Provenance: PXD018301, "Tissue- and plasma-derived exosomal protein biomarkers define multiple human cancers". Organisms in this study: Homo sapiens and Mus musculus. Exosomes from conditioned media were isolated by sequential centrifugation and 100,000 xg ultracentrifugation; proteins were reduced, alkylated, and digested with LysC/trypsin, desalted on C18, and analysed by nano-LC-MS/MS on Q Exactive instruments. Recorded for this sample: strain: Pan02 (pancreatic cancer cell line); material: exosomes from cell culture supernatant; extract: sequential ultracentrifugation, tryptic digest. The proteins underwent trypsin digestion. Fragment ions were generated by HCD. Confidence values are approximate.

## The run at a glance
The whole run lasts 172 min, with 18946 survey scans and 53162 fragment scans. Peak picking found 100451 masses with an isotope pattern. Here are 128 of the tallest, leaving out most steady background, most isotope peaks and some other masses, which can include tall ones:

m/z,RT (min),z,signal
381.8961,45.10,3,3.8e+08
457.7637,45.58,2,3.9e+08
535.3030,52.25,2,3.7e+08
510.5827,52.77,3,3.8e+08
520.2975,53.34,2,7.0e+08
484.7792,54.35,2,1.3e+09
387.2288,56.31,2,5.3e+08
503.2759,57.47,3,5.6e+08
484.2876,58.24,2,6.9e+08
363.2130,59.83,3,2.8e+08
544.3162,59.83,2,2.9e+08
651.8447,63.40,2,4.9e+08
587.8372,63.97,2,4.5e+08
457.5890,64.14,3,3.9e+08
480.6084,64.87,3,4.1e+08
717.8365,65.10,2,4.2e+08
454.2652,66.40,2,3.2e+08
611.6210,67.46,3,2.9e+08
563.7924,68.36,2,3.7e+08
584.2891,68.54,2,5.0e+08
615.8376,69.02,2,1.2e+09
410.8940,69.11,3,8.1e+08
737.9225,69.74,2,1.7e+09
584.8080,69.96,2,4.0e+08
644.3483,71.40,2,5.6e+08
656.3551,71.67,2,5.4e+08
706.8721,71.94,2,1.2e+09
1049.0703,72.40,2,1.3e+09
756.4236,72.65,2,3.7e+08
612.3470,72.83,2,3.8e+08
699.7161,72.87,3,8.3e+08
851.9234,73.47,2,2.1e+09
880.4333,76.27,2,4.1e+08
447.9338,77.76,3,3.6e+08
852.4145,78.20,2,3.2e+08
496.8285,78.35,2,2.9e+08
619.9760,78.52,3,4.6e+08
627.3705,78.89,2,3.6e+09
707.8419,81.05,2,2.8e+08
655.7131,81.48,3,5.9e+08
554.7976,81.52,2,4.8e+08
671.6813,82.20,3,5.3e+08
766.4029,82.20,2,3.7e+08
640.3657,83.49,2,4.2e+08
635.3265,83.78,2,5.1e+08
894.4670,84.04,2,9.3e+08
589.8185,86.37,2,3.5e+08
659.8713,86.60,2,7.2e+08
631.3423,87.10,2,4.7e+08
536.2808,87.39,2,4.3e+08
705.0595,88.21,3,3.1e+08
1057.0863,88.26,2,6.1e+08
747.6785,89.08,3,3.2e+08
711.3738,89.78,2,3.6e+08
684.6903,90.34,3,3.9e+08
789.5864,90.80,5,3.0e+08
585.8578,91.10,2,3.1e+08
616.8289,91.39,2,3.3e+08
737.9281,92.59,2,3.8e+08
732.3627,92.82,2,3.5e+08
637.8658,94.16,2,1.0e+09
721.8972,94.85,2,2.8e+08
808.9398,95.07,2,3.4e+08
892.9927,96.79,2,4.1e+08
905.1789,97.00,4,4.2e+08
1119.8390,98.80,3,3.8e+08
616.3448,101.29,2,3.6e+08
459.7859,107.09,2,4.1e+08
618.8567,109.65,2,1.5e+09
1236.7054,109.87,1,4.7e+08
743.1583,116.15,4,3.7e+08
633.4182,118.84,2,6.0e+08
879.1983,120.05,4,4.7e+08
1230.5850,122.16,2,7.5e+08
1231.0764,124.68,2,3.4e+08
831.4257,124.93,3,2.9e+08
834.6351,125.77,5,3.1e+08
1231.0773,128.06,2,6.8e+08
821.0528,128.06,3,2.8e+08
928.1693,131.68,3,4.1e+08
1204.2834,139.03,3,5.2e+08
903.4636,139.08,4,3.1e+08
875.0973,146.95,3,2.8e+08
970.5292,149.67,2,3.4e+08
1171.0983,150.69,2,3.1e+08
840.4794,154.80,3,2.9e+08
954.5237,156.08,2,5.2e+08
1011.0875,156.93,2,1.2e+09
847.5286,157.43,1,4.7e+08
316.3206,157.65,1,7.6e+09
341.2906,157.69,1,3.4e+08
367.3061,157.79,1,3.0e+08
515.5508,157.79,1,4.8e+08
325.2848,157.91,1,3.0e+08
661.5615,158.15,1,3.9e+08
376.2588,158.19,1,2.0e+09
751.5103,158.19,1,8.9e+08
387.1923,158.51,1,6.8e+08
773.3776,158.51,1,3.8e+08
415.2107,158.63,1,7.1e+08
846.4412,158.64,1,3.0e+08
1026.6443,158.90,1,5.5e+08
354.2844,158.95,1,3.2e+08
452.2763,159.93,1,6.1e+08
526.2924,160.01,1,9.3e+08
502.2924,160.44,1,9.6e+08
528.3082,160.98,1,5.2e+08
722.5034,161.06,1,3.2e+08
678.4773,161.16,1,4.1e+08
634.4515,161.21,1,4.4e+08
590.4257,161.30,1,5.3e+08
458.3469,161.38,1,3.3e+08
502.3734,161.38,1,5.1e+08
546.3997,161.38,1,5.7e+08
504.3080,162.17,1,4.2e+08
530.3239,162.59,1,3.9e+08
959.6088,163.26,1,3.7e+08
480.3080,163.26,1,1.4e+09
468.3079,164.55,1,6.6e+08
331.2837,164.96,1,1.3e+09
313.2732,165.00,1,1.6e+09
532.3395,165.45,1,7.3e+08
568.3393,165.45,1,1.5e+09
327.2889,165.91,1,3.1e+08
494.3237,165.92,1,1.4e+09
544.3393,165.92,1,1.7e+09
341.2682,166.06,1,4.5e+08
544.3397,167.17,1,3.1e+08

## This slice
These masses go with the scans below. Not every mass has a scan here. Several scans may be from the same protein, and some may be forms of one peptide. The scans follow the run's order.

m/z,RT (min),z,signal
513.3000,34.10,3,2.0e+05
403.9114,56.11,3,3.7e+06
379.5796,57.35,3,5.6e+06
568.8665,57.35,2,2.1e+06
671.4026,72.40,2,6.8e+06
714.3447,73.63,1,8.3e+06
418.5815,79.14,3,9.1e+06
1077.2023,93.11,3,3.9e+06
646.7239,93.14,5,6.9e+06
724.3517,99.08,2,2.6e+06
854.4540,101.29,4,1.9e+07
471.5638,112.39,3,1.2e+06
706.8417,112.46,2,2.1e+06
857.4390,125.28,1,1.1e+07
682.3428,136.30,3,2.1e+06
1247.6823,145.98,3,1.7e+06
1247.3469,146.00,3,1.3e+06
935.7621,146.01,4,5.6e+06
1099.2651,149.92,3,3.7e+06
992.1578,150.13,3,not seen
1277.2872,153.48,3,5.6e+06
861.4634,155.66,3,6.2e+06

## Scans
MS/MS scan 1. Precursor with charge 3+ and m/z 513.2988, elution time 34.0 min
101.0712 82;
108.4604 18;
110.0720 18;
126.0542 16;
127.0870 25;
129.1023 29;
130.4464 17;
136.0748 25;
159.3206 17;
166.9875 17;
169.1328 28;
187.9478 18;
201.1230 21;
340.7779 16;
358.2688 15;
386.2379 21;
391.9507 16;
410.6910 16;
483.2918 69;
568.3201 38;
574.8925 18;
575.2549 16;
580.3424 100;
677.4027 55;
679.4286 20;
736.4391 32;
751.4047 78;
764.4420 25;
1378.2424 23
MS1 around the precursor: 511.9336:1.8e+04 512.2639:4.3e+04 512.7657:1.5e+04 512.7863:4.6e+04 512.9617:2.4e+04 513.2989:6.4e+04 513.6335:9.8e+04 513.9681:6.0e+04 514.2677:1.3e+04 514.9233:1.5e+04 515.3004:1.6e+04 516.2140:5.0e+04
Putative peptide: unassigned

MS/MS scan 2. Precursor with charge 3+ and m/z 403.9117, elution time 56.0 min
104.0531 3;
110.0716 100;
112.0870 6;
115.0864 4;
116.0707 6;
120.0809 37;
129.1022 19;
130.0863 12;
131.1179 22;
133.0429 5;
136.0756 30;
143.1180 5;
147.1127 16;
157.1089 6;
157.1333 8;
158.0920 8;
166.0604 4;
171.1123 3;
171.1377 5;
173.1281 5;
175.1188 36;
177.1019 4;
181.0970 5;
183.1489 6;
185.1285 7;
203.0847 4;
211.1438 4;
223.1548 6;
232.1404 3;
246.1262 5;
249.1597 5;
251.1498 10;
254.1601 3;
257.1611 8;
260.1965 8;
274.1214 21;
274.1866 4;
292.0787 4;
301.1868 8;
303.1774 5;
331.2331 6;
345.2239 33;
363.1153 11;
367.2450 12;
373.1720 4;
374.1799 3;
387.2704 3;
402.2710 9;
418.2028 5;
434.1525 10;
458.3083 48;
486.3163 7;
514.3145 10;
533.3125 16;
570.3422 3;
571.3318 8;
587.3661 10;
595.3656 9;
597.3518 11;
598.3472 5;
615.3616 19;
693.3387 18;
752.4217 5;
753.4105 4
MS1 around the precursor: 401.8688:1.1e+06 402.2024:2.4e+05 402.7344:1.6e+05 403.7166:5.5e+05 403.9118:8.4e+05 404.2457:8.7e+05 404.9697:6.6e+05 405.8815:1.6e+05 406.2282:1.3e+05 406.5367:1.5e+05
Putative peptide: RPLFTHLAVR
Certainty: almost certain
Also possible: nothing close
From: A disintegrin and metalloproteinase with thrombospondin motifs 13 (Adamts13, Q769J6)
Peak annotations: y1 175.12 | y2 274.19 | y3 345.22 | y4 458.31 | y5 595.37 | b2 254.16 | b3 367.25 | b4 514.31 | b5 615.36 | b6 752.42 | y1-H2O 157.11 | y1-NH3 158.09 | y2-NH3 257.16 | b5-H2O 597.35 | a4 486.32 | a5 587.37 | int AV-CO 143.12 | int LA-CO 157.13 | int AV 171.11 | int PL-CO 183.15 | int LA 185.13 | int PL 211.14 | int HL-CO 223.15 | int HL 251.15 | immonium H 110.07 | immonium R-NH3 112.09 | immonium F 120.08

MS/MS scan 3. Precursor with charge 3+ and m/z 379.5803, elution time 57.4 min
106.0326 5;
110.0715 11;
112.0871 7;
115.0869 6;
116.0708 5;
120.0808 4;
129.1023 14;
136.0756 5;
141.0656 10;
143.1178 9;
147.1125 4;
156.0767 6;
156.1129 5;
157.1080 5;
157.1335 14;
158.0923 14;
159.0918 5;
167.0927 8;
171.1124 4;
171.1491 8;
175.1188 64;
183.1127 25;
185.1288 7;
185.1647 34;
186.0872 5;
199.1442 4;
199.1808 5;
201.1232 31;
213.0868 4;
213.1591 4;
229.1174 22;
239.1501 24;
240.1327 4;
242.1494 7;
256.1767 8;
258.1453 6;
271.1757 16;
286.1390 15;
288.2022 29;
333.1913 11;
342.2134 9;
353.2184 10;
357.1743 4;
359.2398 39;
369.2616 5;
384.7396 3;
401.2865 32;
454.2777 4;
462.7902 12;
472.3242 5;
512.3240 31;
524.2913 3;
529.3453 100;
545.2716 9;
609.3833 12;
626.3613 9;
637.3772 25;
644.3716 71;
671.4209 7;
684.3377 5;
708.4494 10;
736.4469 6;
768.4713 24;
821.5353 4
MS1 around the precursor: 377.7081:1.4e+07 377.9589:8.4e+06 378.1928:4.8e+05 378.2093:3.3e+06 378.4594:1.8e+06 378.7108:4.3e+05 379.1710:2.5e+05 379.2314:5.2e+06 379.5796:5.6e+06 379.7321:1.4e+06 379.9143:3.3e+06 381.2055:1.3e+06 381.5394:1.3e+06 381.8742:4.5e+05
Putative peptide: RVLPGGGVLLR
Certainty: almost certain
Also possible: nothing close
From: A disintegrin and metalloproteinase with thrombospondin motifs 13 (Adamts13, Q769J6)
Peak annotations: y1 175.12 | y2 288.20 | y3 401.29 | y7 671.42 | y8 768.47 | y8(2+) 384.74 | b2 256.18 | b3 369.26 | b7 637.38 | b8 736.45 | y1-H2O 157.11 | y1-NH3 158.09 | y2-NH3 271.18 | b2-NH3 239.15 | b2-NH3(2+) 120.08 | a7 609.38 | a8 708.45 | immonium R-NH3 112.09

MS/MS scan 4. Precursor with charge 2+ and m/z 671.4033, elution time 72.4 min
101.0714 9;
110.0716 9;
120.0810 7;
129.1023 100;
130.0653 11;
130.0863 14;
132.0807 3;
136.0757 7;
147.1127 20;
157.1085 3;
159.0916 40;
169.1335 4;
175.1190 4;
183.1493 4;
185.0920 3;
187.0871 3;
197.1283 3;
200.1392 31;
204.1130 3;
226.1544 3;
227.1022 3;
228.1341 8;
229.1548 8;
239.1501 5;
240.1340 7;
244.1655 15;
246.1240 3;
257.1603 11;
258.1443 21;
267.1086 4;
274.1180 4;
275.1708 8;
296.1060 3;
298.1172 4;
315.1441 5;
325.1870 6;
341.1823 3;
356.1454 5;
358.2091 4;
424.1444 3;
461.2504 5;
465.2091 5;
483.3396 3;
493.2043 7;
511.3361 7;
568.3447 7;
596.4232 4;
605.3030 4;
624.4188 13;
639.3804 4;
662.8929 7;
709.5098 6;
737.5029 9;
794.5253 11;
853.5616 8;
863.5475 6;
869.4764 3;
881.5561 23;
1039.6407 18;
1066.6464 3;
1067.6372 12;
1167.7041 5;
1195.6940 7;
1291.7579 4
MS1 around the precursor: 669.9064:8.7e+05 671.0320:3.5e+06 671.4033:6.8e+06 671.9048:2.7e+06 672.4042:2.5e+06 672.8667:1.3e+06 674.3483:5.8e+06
Putative peptide: RVVGVLLGSWQK
Certainty: almost certain
Also possible: nothing close
From: 26S proteasome non-ATPase regulatory subunit 7 (Psmd7, P26516)
Peak annotations: y1 147.11 | y2 275.17 | y3 461.25 | y5 605.30 | b5 511.34 | b6 624.42 | b7 737.50 | b8 794.53 | b9 881.56 | b10 1067.64 | b11 1195.69 | y1-H2O 129.10 | y1-NH3 130.09 | y2-H2O 257.16 | y2-NH3 258.14 | b2-NH3 239.15 | b9-H2O 863.55 | a5 483.34 | a6 596.42 | a7 709.51 | a9 853.56 | a10 1039.64 | a11 1167.70 | parent-NH3(2+) 662.89 | immonium Q 101.07 | immonium W 159.09

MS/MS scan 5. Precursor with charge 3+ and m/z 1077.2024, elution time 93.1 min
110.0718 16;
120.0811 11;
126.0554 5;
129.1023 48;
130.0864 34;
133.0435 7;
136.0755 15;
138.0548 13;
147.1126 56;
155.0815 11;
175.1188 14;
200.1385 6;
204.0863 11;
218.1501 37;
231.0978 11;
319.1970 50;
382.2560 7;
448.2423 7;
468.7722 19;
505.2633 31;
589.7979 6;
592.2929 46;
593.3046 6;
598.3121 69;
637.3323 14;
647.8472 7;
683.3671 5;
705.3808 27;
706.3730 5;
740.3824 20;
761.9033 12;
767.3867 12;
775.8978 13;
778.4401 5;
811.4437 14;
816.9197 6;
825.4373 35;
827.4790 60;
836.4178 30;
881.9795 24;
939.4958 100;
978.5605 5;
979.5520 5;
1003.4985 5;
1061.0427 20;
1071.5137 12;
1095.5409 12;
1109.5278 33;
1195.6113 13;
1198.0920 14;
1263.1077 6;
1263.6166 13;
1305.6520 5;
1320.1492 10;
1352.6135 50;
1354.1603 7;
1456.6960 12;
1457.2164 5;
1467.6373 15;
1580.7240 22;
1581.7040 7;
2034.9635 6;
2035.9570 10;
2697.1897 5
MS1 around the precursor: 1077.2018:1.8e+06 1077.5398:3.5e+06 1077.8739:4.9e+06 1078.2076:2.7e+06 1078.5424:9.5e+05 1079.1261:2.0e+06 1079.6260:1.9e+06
Putative peptide: KPRPTRAEGSDVANAVLDGADC(+57.02)IMLSGETAK
Certainty: almost certain
Also possible: nothing close
From: Pyruvate kinase PKM (Pkm, P52480)
Peak annotations: y1 147.11 | y2 218.15 | y3 319.20 | y4 448.24 | y5 505.26 | y6 592.29 | y7 705.38 | y8 836.42 | y10 1109.53 | y13 1352.61 | y14 1467.64 | y15 1580.72 | y20 2034.96 | b3 382.26 | b8(2+) 468.77 | b11 1195.61 | b11(2+) 598.31 | b12(2+) 647.85 | b13(2+) 683.37 | b14(2+) 740.38 | b15(2+) 775.90 | b16(2+) 825.44 | b17(2+) 881.98 | b18(2+) 939.50 | b21(2+) 1061.04 | b24(2+) 1263.11 | y1-H2O 129.10 | y1-NH3 130.09 | y2-H2O 200.14 | b11-NH3(2+) 589.80 | b15-NH3(2+) 767.39 | b16-NH3(2+) 816.92 | b26-H2O(2+) 1354.16 | parent-NH3(3+) 1071.51 | int ET 231.10 | immonium C(cam) 133.04 | b24(2+)+i 1263.62 | y20+i 2035.96

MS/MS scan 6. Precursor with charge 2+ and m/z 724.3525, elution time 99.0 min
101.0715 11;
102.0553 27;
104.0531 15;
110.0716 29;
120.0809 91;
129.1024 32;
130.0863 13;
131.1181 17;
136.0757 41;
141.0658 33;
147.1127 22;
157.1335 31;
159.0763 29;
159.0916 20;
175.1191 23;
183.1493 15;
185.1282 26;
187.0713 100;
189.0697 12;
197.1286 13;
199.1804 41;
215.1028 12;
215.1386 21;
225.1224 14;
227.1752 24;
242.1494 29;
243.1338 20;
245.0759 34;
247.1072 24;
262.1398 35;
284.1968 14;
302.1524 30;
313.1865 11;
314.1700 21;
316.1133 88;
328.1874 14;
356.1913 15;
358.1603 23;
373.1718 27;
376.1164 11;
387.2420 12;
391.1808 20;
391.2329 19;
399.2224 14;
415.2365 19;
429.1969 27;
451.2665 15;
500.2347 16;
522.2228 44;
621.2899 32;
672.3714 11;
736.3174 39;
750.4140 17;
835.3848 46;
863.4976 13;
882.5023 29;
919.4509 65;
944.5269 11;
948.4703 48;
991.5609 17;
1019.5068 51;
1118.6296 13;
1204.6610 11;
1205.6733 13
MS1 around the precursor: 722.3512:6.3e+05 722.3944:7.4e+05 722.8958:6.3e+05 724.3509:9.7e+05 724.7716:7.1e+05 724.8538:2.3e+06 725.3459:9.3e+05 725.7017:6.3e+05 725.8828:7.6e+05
Putative peptide: ADELALVDVMEDK
Certainty: almost certain
Also possible: nothing close
From: L-lactate dehydrogenase A chain (Ldha, P06151)
Peak annotations: y1 147.11 | y2 262.14 | y3 391.18 | y4 522.22 | y5 621.29 | y6 736.32 | y7 835.38 | y8 948.47 | y9 1019.51 | b2 187.07 | b3 316.11 | b4 429.20 | b5 500.23 | y1-H2O 129.10 | y1-NH3 130.09 | y3-H2O 373.17 | a2 159.08 | int ALV 284.20 | int ELA 314.17 | int LVD 328.19 | int DEL 358.16 | int MED 376.12 | int ALVD 399.22 | immonium E 102.06 | immonium M 104.05

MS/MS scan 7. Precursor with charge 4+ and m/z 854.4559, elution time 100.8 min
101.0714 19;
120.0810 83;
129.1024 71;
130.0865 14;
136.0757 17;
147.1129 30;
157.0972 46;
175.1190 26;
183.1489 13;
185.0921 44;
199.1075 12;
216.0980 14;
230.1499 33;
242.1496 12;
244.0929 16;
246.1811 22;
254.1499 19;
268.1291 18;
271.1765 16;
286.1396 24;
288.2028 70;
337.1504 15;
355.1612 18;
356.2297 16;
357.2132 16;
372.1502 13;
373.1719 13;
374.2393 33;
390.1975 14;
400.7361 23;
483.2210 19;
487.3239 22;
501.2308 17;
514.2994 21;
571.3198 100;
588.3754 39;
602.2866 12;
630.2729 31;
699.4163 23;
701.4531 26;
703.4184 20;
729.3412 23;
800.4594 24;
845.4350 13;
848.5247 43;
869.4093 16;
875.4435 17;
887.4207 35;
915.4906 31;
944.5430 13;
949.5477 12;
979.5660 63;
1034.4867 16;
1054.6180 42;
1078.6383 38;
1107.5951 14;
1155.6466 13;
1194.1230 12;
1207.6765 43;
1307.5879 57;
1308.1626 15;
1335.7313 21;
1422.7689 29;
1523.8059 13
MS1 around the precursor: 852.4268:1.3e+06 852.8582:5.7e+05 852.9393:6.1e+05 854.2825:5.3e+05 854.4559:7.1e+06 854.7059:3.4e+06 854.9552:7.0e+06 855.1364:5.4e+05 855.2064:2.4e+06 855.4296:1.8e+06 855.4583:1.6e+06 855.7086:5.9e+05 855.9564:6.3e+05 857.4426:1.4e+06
Putative peptide: NVREATESFASDPILYRPVAVALDTKGPEIR
Certainty: highly likely
Also possible: nothing close
From: Pyruvate kinase PKM (Pkm, P52480)
Peak annotations: y1 175.12 | y2 288.20 | y4 514.30 | y5 571.32 | y6 699.42 | y7 800.46 | y7(2+) 400.74 | y8 915.49 | y17(2+) 949.55 | y19(2+) 1054.62 | y19(3+) 703.42 | y21(2+) 1155.65 | b8 887.42 | b9 1034.49 | b12 1307.59 | b22(2+) 1194.12 | y2-NH3 271.18 | b8-H2O 869.41 | int TK 230.15 | int AVA 242.15 | immonium F 120.08 | immonium Y 136.08

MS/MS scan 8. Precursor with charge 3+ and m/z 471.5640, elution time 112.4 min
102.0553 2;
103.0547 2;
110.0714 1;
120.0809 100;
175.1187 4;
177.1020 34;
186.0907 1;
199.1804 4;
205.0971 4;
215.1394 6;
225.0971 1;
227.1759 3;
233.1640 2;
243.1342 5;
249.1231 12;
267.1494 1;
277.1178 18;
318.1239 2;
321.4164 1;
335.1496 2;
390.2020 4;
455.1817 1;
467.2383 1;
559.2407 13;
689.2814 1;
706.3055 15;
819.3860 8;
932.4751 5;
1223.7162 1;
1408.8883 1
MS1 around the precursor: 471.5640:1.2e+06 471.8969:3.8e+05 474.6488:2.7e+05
Putative peptide: GFFELLFSHC(+57.02)R
Certainty: almost certain
Also possible: nothing close
From: UDP-glucuronosyltransferase 1A7 (Ugt1a7, Q6ZQM8)
Peak annotations: y1 175.12 | y2 335.15 | y4 559.24 | y5 706.31 | y6 819.39 | y7 932.48 | b2 205.10 | y2-NH3 318.12 | y3-NH3 455.18 | y5-NH3 689.28 | a2 177.10 | int LL-CO 199.18 | int EL-CO 215.14 | int SH 225.10 | int LL 227.18 | int EL 243.13 | int FE-CO 249.12 | int FE 277.12 | int FEL 390.20 | immonium E 102.06 | immonium H 110.07 | immonium F 120.08

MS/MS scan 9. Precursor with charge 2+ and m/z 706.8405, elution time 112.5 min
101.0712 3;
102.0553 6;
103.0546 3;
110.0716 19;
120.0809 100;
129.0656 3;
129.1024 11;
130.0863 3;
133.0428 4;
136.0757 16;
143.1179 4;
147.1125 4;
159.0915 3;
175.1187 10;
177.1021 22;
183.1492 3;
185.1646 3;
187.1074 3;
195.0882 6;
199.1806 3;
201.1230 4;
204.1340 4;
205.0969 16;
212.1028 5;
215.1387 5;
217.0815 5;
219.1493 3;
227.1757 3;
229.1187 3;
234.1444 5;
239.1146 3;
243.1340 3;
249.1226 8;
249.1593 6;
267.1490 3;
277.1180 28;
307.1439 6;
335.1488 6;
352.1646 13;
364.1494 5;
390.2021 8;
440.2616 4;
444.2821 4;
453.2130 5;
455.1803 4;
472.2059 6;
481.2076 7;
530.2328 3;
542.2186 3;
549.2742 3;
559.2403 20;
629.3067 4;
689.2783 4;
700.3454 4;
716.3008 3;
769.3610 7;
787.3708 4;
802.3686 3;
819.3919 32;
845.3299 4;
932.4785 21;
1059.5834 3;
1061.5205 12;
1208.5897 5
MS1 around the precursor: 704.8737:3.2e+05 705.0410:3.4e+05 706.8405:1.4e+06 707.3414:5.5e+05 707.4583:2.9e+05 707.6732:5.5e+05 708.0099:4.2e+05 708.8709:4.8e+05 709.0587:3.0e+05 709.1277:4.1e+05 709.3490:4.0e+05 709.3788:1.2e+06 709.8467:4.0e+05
The same neutral mass as scan 8, in a different charge state and at about the same time. Recurring here: scan 8's b2, y1, y2, y4, y6 and y7.
Putative peptide: GFFELLFSHC(+57.02)R
Certainty: almost certain
Also possible: nothing close
From: UDP-glucuronosyltransferase 1A7 (Ugt1a7, Q6ZQM8)
Peak annotations: y1 175.12 | y2 335.15 | y3 472.21 | y4 559.24 | y6 819.39 | y7 932.48 | y8 1061.52 | y9 1208.59 | b2 205.10 | b3 352.16 | b4 481.21 | y3-NH3 455.18 | y4-NH3 542.22 | y5-NH3 689.28 | y6-NH3 802.37 | a2 177.10 | a4 453.21 | int LL-CO 199.18 | int EL-CO 215.14 | int LL 227.18 | int EL 243.13 | int FE-CO 249.12 | int FE 277.12 | int FEL 390.20 | immonium E 102.06 | immonium H 110.07 | immonium F 120.08 | immonium C(cam) 133.04

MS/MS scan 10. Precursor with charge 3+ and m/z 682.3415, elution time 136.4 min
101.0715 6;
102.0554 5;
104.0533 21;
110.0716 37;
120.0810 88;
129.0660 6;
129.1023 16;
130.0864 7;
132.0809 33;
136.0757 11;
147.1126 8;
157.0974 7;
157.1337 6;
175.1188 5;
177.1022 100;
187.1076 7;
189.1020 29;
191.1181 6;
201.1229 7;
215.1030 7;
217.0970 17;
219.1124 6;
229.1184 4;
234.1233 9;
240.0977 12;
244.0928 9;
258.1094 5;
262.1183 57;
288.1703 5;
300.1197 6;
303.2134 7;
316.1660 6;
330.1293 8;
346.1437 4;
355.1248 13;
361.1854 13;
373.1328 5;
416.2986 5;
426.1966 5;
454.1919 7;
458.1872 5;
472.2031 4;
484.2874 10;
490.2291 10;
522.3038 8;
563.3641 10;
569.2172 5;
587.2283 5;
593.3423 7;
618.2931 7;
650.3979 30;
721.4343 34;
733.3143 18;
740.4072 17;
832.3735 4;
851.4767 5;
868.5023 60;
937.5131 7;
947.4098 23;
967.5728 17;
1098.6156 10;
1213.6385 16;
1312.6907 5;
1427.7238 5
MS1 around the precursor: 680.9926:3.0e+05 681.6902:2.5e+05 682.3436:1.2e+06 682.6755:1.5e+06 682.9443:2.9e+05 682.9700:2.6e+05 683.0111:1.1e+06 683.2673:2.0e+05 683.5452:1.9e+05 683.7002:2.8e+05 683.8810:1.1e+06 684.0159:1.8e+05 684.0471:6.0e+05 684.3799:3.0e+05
Putative peptide: (+57.02)-FGVEQDVDMVFASFIRK
Certainty: more likely than not
Also possible: nothing close
From: Pyruvate kinase PKM (Pkm, P52480), if the peptide is right
Peak annotations: y1 147.11 | y2 303.21 | y3 416.30 | y4 563.36 | y5 650.40 | y6 721.43 | y7 868.50 | y8 967.57 | y8(2+) 484.29 | y9 1098.62 | y10 1213.64 | y12 1427.72 | b2 262.12 | b3 361.19 | b4 490.23 | b5 618.29 | b6 733.31 | b8 947.41 | y1-H2O 129.10 | y1-NH3 130.09 | y7-NH3 851.48 | a1 177.10 | a2 234.12 | int GV 157.10 | int DV-CO 187.11 | int FA-CO 191.12 | int VE-CO 201.12 | int DV 215.10 | int FA 219.11 | int VE 229.12 | int EQ-H2O 240.10 | int QD 244.09 | int EQ 258.11 | int DVD 330.13 | int VDM 346.14 | int EQD-H2O 355.12 | int EQD 373.13 | int QDVD 458.19 | int VEQD 472.20 | immonium Q 101.07 | immonium E 102.06 | immonium M 104.05 | immonium F 120.08

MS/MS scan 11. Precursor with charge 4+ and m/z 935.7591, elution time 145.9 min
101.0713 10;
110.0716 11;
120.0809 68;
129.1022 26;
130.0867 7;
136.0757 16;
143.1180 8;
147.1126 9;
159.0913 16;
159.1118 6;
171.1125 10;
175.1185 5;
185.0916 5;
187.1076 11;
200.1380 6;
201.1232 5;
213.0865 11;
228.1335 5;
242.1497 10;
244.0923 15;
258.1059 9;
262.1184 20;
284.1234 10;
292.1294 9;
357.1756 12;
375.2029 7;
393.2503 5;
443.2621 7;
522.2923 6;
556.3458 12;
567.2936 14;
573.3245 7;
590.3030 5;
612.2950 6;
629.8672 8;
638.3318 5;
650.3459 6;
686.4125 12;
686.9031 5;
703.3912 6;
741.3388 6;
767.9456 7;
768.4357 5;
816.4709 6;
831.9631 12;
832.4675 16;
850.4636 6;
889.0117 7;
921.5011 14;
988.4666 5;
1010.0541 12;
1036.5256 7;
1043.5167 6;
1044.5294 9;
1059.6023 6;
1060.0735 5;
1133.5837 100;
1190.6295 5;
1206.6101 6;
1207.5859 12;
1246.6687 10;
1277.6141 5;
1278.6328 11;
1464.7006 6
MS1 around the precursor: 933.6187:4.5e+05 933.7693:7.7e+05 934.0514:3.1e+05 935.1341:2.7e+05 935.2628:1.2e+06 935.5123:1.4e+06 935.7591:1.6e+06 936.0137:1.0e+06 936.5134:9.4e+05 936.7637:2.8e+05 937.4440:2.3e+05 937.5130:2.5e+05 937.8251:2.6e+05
Putative peptide: VASGKLPINHQIIYQLQDVFN(+0.98)LLPDASLQEFVK as its M+1 isotope
Certainty: about even
Also possible: VASGKLPINHQIIYQLQDVFNLLPDASLQEFVK as its M+2 isotope - less likely; VASGKLPINHQIIYQ(+0.98)LQDVFNLLPDASLQEFVK as its M+1 isotope - less likely
From: 26S proteasome non-ATPase regulatory subunit 7 (Psmd7, P26516)
Peak annotations (top candidate): y1 147.11 | y3 393.25 | y4 522.29 | y5 650.35 | y7 850.46 | y8 921.50 | y9 1036.53 | y10 1133.58 | y10(2+) 567.29 | y11 1246.67 | b2 171.11 | b5 443.26 | b6 556.35 | b11(2+) 573.32 | b12(2+) 629.87 | b13(2+) 686.41 | b14(2+) 767.95 | b15(2+) 831.96 | b18(2+) 1010.05 | b19(2+) 1059.60 | b21(2+) 1190.63 | y1-H2O 129.10 | y1-NH3 130.09 | y7-H2O 832.47 | a2 143.12 | int PD-CO 185.09 | int IN-CO 200.14 | int SL 201.12 | int PD 213.09 | int IN 228.13 | int QI 242.15 | int QD 244.09 | int QE 258.11 | int PDA 284.12 | int YQ 292.13 | int LQD 357.18 | int PINHQ 590.30 | int PDASLQ 612.30 | int PINHQI 703.39 | immonium Q 101.07 | immonium H 110.07 | immonium F 120.08 | immonium Y 136.08

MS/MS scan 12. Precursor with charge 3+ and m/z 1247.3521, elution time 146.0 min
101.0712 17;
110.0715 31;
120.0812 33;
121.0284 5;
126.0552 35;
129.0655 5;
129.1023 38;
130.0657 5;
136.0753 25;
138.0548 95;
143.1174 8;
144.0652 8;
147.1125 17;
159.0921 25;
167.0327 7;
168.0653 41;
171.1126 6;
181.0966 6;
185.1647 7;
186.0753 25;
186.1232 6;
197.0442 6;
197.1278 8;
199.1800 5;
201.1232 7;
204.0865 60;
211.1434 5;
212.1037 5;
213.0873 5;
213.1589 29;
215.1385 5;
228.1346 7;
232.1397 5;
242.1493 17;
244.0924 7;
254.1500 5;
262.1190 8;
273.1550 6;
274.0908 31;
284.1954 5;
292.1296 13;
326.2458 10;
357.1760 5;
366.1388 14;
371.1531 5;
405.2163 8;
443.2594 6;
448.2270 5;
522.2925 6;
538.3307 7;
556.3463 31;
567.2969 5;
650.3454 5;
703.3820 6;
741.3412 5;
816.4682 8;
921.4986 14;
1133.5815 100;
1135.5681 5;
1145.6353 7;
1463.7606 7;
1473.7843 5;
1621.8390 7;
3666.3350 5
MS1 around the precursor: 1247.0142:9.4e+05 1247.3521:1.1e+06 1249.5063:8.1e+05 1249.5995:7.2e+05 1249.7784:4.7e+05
Putative peptide: VASGKLPINHQIIYQLQDVFNLLPDASLQEFVK as its M+2 isotope
Certainty: highly likely
Also possible: nothing close
From: 26S proteasome non-ATPase regulatory subunit 7 (Psmd7, P26516)
Peak annotations: y1 147.11 | y3(2+) 197.13 | y4 522.29 | y5 650.35 | y8 921.50 | y10 1133.58 | y10(2+) 567.30 | y13 1473.78 | b2 171.11 | b5 443.26 | b6 556.35 | b11 1145.64 | y1-H2O 129.10 | b6-H2O 538.33 | a2 143.12 | int SGK 273.16 | int LQD 357.18 | int PDAS 371.15 | int PINHQI 703.38 | immonium Q 101.07 | immonium H 110.07 | immonium F 120.08 | immonium Y 136.08

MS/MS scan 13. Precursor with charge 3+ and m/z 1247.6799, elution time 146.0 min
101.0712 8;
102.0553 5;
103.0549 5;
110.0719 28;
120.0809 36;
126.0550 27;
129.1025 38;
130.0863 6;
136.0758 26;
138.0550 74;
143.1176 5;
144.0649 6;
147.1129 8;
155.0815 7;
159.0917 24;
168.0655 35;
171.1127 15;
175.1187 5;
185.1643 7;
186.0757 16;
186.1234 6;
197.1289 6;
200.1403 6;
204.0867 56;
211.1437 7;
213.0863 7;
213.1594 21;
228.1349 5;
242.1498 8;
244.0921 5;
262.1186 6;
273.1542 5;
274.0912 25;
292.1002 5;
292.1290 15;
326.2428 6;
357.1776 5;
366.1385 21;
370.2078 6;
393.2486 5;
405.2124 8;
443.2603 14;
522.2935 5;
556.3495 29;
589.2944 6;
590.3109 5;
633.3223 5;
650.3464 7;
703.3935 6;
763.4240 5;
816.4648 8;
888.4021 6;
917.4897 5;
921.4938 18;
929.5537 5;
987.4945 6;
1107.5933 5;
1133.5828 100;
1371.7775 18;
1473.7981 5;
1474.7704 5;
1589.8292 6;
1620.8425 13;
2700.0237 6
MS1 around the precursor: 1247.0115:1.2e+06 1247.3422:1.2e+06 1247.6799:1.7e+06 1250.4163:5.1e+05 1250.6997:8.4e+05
Putative peptide: VASGKLPINHQIIYQLQDVFNLLPDASLQEFVK as its M+3 isotope
Certainty: more likely than not
Also possible: VASGKLPIN(+0.98)HQIIYQLQDVFNLLPDASLQEFVK as its M+2 isotope - less likely
From: 26S proteasome non-ATPase regulatory subunit 7 (Psmd7, P26516), if the peptide is right
Peak annotations (top candidate): y1 147.11 | y3 393.25 | y3(2+) 197.13 | y4 522.29 | y5 650.35 | y6 763.42 | y8 921.49 | y10 1133.58 | y13 1473.80 | y14 1620.84 | b2 171.11 | b5 443.26 | b6 556.35 | y1-H2O 129.10 | y1-NH3 130.09 | y5-NH3 633.32 | a2 143.12 | int SGK 273.15 | int LQD 357.18 | int QLQ 370.21 | int IYQ 405.21 | immonium Q 101.07 | immonium E 102.06 | immonium H 110.07 | immonium F 120.08 | immonium Y 136.08

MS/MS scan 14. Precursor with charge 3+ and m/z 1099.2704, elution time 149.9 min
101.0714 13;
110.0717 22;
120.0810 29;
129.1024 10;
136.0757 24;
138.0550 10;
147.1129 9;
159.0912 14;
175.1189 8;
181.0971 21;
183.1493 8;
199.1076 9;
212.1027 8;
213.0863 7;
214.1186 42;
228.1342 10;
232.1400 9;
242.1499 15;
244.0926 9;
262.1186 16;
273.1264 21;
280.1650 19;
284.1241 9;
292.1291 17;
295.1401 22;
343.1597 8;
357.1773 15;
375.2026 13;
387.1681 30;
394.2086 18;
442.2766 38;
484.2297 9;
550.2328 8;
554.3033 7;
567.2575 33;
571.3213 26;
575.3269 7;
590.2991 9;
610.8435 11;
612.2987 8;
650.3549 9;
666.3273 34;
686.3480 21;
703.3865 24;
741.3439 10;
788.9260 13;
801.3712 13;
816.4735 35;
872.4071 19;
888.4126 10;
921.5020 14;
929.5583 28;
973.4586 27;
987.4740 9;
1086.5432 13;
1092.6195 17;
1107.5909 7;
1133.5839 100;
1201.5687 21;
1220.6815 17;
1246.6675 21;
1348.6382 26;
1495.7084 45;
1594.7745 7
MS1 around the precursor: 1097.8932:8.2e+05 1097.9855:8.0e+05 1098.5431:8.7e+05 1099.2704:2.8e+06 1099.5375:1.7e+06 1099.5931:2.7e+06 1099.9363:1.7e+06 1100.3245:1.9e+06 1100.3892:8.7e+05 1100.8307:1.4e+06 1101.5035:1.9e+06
Putative peptide: LPINHQIIYQLQDVFNLLPDASLQEFVK
Certainty: highly likely
Also possible: nothing close
From: 26S proteasome non-ATPase regulatory subunit 7 (Psmd7, P26516)
Peak annotations: y1 147.11 | y5 650.35 | y8 921.50 | y10 1133.58 | y11 1246.67 | b5 575.33 | b6 703.39 | b7 816.47 | b8 929.56 | b9 1092.62 | b10 1220.68 | b10(2+) 610.84 | b13(2+) 788.93 | y1-H2O 129.10 | a2 183.15 | int PDA 284.12 | int QDV 343.16 | int LQD 357.18 | int FNL 375.20 | int PDASLQ 612.30 | immonium Q 101.07 | immonium H 110.07 | immonium F 120.08 | immonium Y 136.08

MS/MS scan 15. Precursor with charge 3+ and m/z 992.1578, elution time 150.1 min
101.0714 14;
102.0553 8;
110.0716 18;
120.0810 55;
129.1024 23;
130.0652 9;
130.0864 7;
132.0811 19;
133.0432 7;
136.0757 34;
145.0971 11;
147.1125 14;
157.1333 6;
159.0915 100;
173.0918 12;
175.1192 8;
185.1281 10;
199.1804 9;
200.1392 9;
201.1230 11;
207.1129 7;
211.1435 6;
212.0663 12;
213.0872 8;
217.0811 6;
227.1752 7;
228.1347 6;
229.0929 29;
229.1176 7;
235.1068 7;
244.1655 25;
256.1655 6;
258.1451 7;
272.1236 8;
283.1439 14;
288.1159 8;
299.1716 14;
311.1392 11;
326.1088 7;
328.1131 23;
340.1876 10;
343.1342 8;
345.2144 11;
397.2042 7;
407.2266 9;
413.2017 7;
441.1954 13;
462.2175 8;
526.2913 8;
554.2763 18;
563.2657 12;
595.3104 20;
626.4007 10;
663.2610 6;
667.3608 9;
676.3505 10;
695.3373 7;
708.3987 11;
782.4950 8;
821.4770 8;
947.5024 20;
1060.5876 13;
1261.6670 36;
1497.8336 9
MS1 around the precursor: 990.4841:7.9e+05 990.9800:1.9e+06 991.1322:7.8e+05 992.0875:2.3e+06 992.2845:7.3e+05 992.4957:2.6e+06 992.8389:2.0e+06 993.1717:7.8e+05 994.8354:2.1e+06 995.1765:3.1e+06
Putative peptide: none found

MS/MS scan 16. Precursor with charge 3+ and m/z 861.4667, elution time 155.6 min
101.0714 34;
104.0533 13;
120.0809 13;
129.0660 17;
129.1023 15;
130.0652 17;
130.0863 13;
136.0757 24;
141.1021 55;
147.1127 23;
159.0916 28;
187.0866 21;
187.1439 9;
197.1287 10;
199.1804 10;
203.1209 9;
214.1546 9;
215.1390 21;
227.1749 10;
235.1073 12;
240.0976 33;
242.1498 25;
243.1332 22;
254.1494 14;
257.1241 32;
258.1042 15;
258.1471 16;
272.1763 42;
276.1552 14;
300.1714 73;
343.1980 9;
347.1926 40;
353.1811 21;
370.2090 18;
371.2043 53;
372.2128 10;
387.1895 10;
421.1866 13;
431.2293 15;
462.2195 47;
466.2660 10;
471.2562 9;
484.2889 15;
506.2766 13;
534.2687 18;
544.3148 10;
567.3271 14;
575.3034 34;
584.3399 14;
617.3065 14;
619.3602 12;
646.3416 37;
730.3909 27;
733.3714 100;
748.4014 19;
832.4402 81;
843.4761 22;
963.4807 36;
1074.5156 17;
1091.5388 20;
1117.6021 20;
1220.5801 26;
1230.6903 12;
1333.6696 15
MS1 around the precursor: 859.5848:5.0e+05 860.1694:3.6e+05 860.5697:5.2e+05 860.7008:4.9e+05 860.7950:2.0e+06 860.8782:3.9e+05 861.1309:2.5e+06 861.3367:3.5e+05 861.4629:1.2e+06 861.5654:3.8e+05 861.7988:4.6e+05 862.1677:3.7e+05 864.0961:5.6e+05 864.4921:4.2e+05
Putative peptide: none found

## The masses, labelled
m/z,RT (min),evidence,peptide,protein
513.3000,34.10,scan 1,unknown,-
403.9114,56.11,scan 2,RPLFTHLAVR,Adamts13
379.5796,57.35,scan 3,RVLPGGGVLLR,Adamts13
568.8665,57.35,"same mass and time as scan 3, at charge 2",RVLPGGGVLLR,Adamts13
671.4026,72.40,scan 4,RVVGVLLGSWQK,Psmd7
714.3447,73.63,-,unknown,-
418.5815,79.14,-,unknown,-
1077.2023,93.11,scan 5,KPRPTRAEGSDVANAVLDGADC(+57.02)IMLSGETAK,Pkm
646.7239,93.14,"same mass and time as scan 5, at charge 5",KPRPTRAEGSDVANAVLDGADC(+57.02)IMLSGETAK,Pkm
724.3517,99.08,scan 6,ADELALVDVMEDK,Ldha
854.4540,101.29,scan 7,NVREATESFASDPILYRPVAVALDTKGPEIR,Pkm
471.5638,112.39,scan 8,GFFELLFSHC(+57.02)R,Ugt1a7
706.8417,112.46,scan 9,GFFELLFSHC(+57.02)R,Ugt1a7
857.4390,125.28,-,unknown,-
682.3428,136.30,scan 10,(+57.02)-FGVEQDVDMVFASFIRK (uncertain),"Pkm, if the peptide is right"
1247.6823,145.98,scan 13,VASGKLPINHQIIYQLQDVFNLLPDASLQEFVK as its M+3 isotope (uncertain),"Psmd7, if the peptide is right"
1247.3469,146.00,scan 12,VASGKLPINHQIIYQLQDVFNLLPDASLQEFVK as its M+2 isotope,Psmd7
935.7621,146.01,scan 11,VASGKLPINHQIIYQLQDVFN(+0.98)LLPDASLQEFVK as its M+1 isotope (uncertain),Psmd7
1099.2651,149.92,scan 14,LPINHQIIYQLQDVFNLLPDASLQEFVK,Psmd7
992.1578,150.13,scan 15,unknown,-
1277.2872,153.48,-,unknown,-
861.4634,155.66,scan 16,unknown,-

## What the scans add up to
- Scans 2 and 3: 2 peptides of A disintegrin and metalloproteinase with thrombospondin motifs 13 (Adamts13, Q769J6). These scans cover residues 594-603 and 1279-1289 of its 1426 residues.
- Scans 4, 11, 12 and 14: 3 peptides of 26S proteasome non-ATPase regulatory subunit 7 (Psmd7, P26516). These scans cover residues 34-45 and 215-247 of its 321 residues. Scan 13 may belong here too.
- Scans 5 and 7: 2 peptides of Pyruvate kinase PKM (Pkm, P52480). These scans cover residues 90-120 and 337-367 of its 531 residues. Scan 10 may belong here too.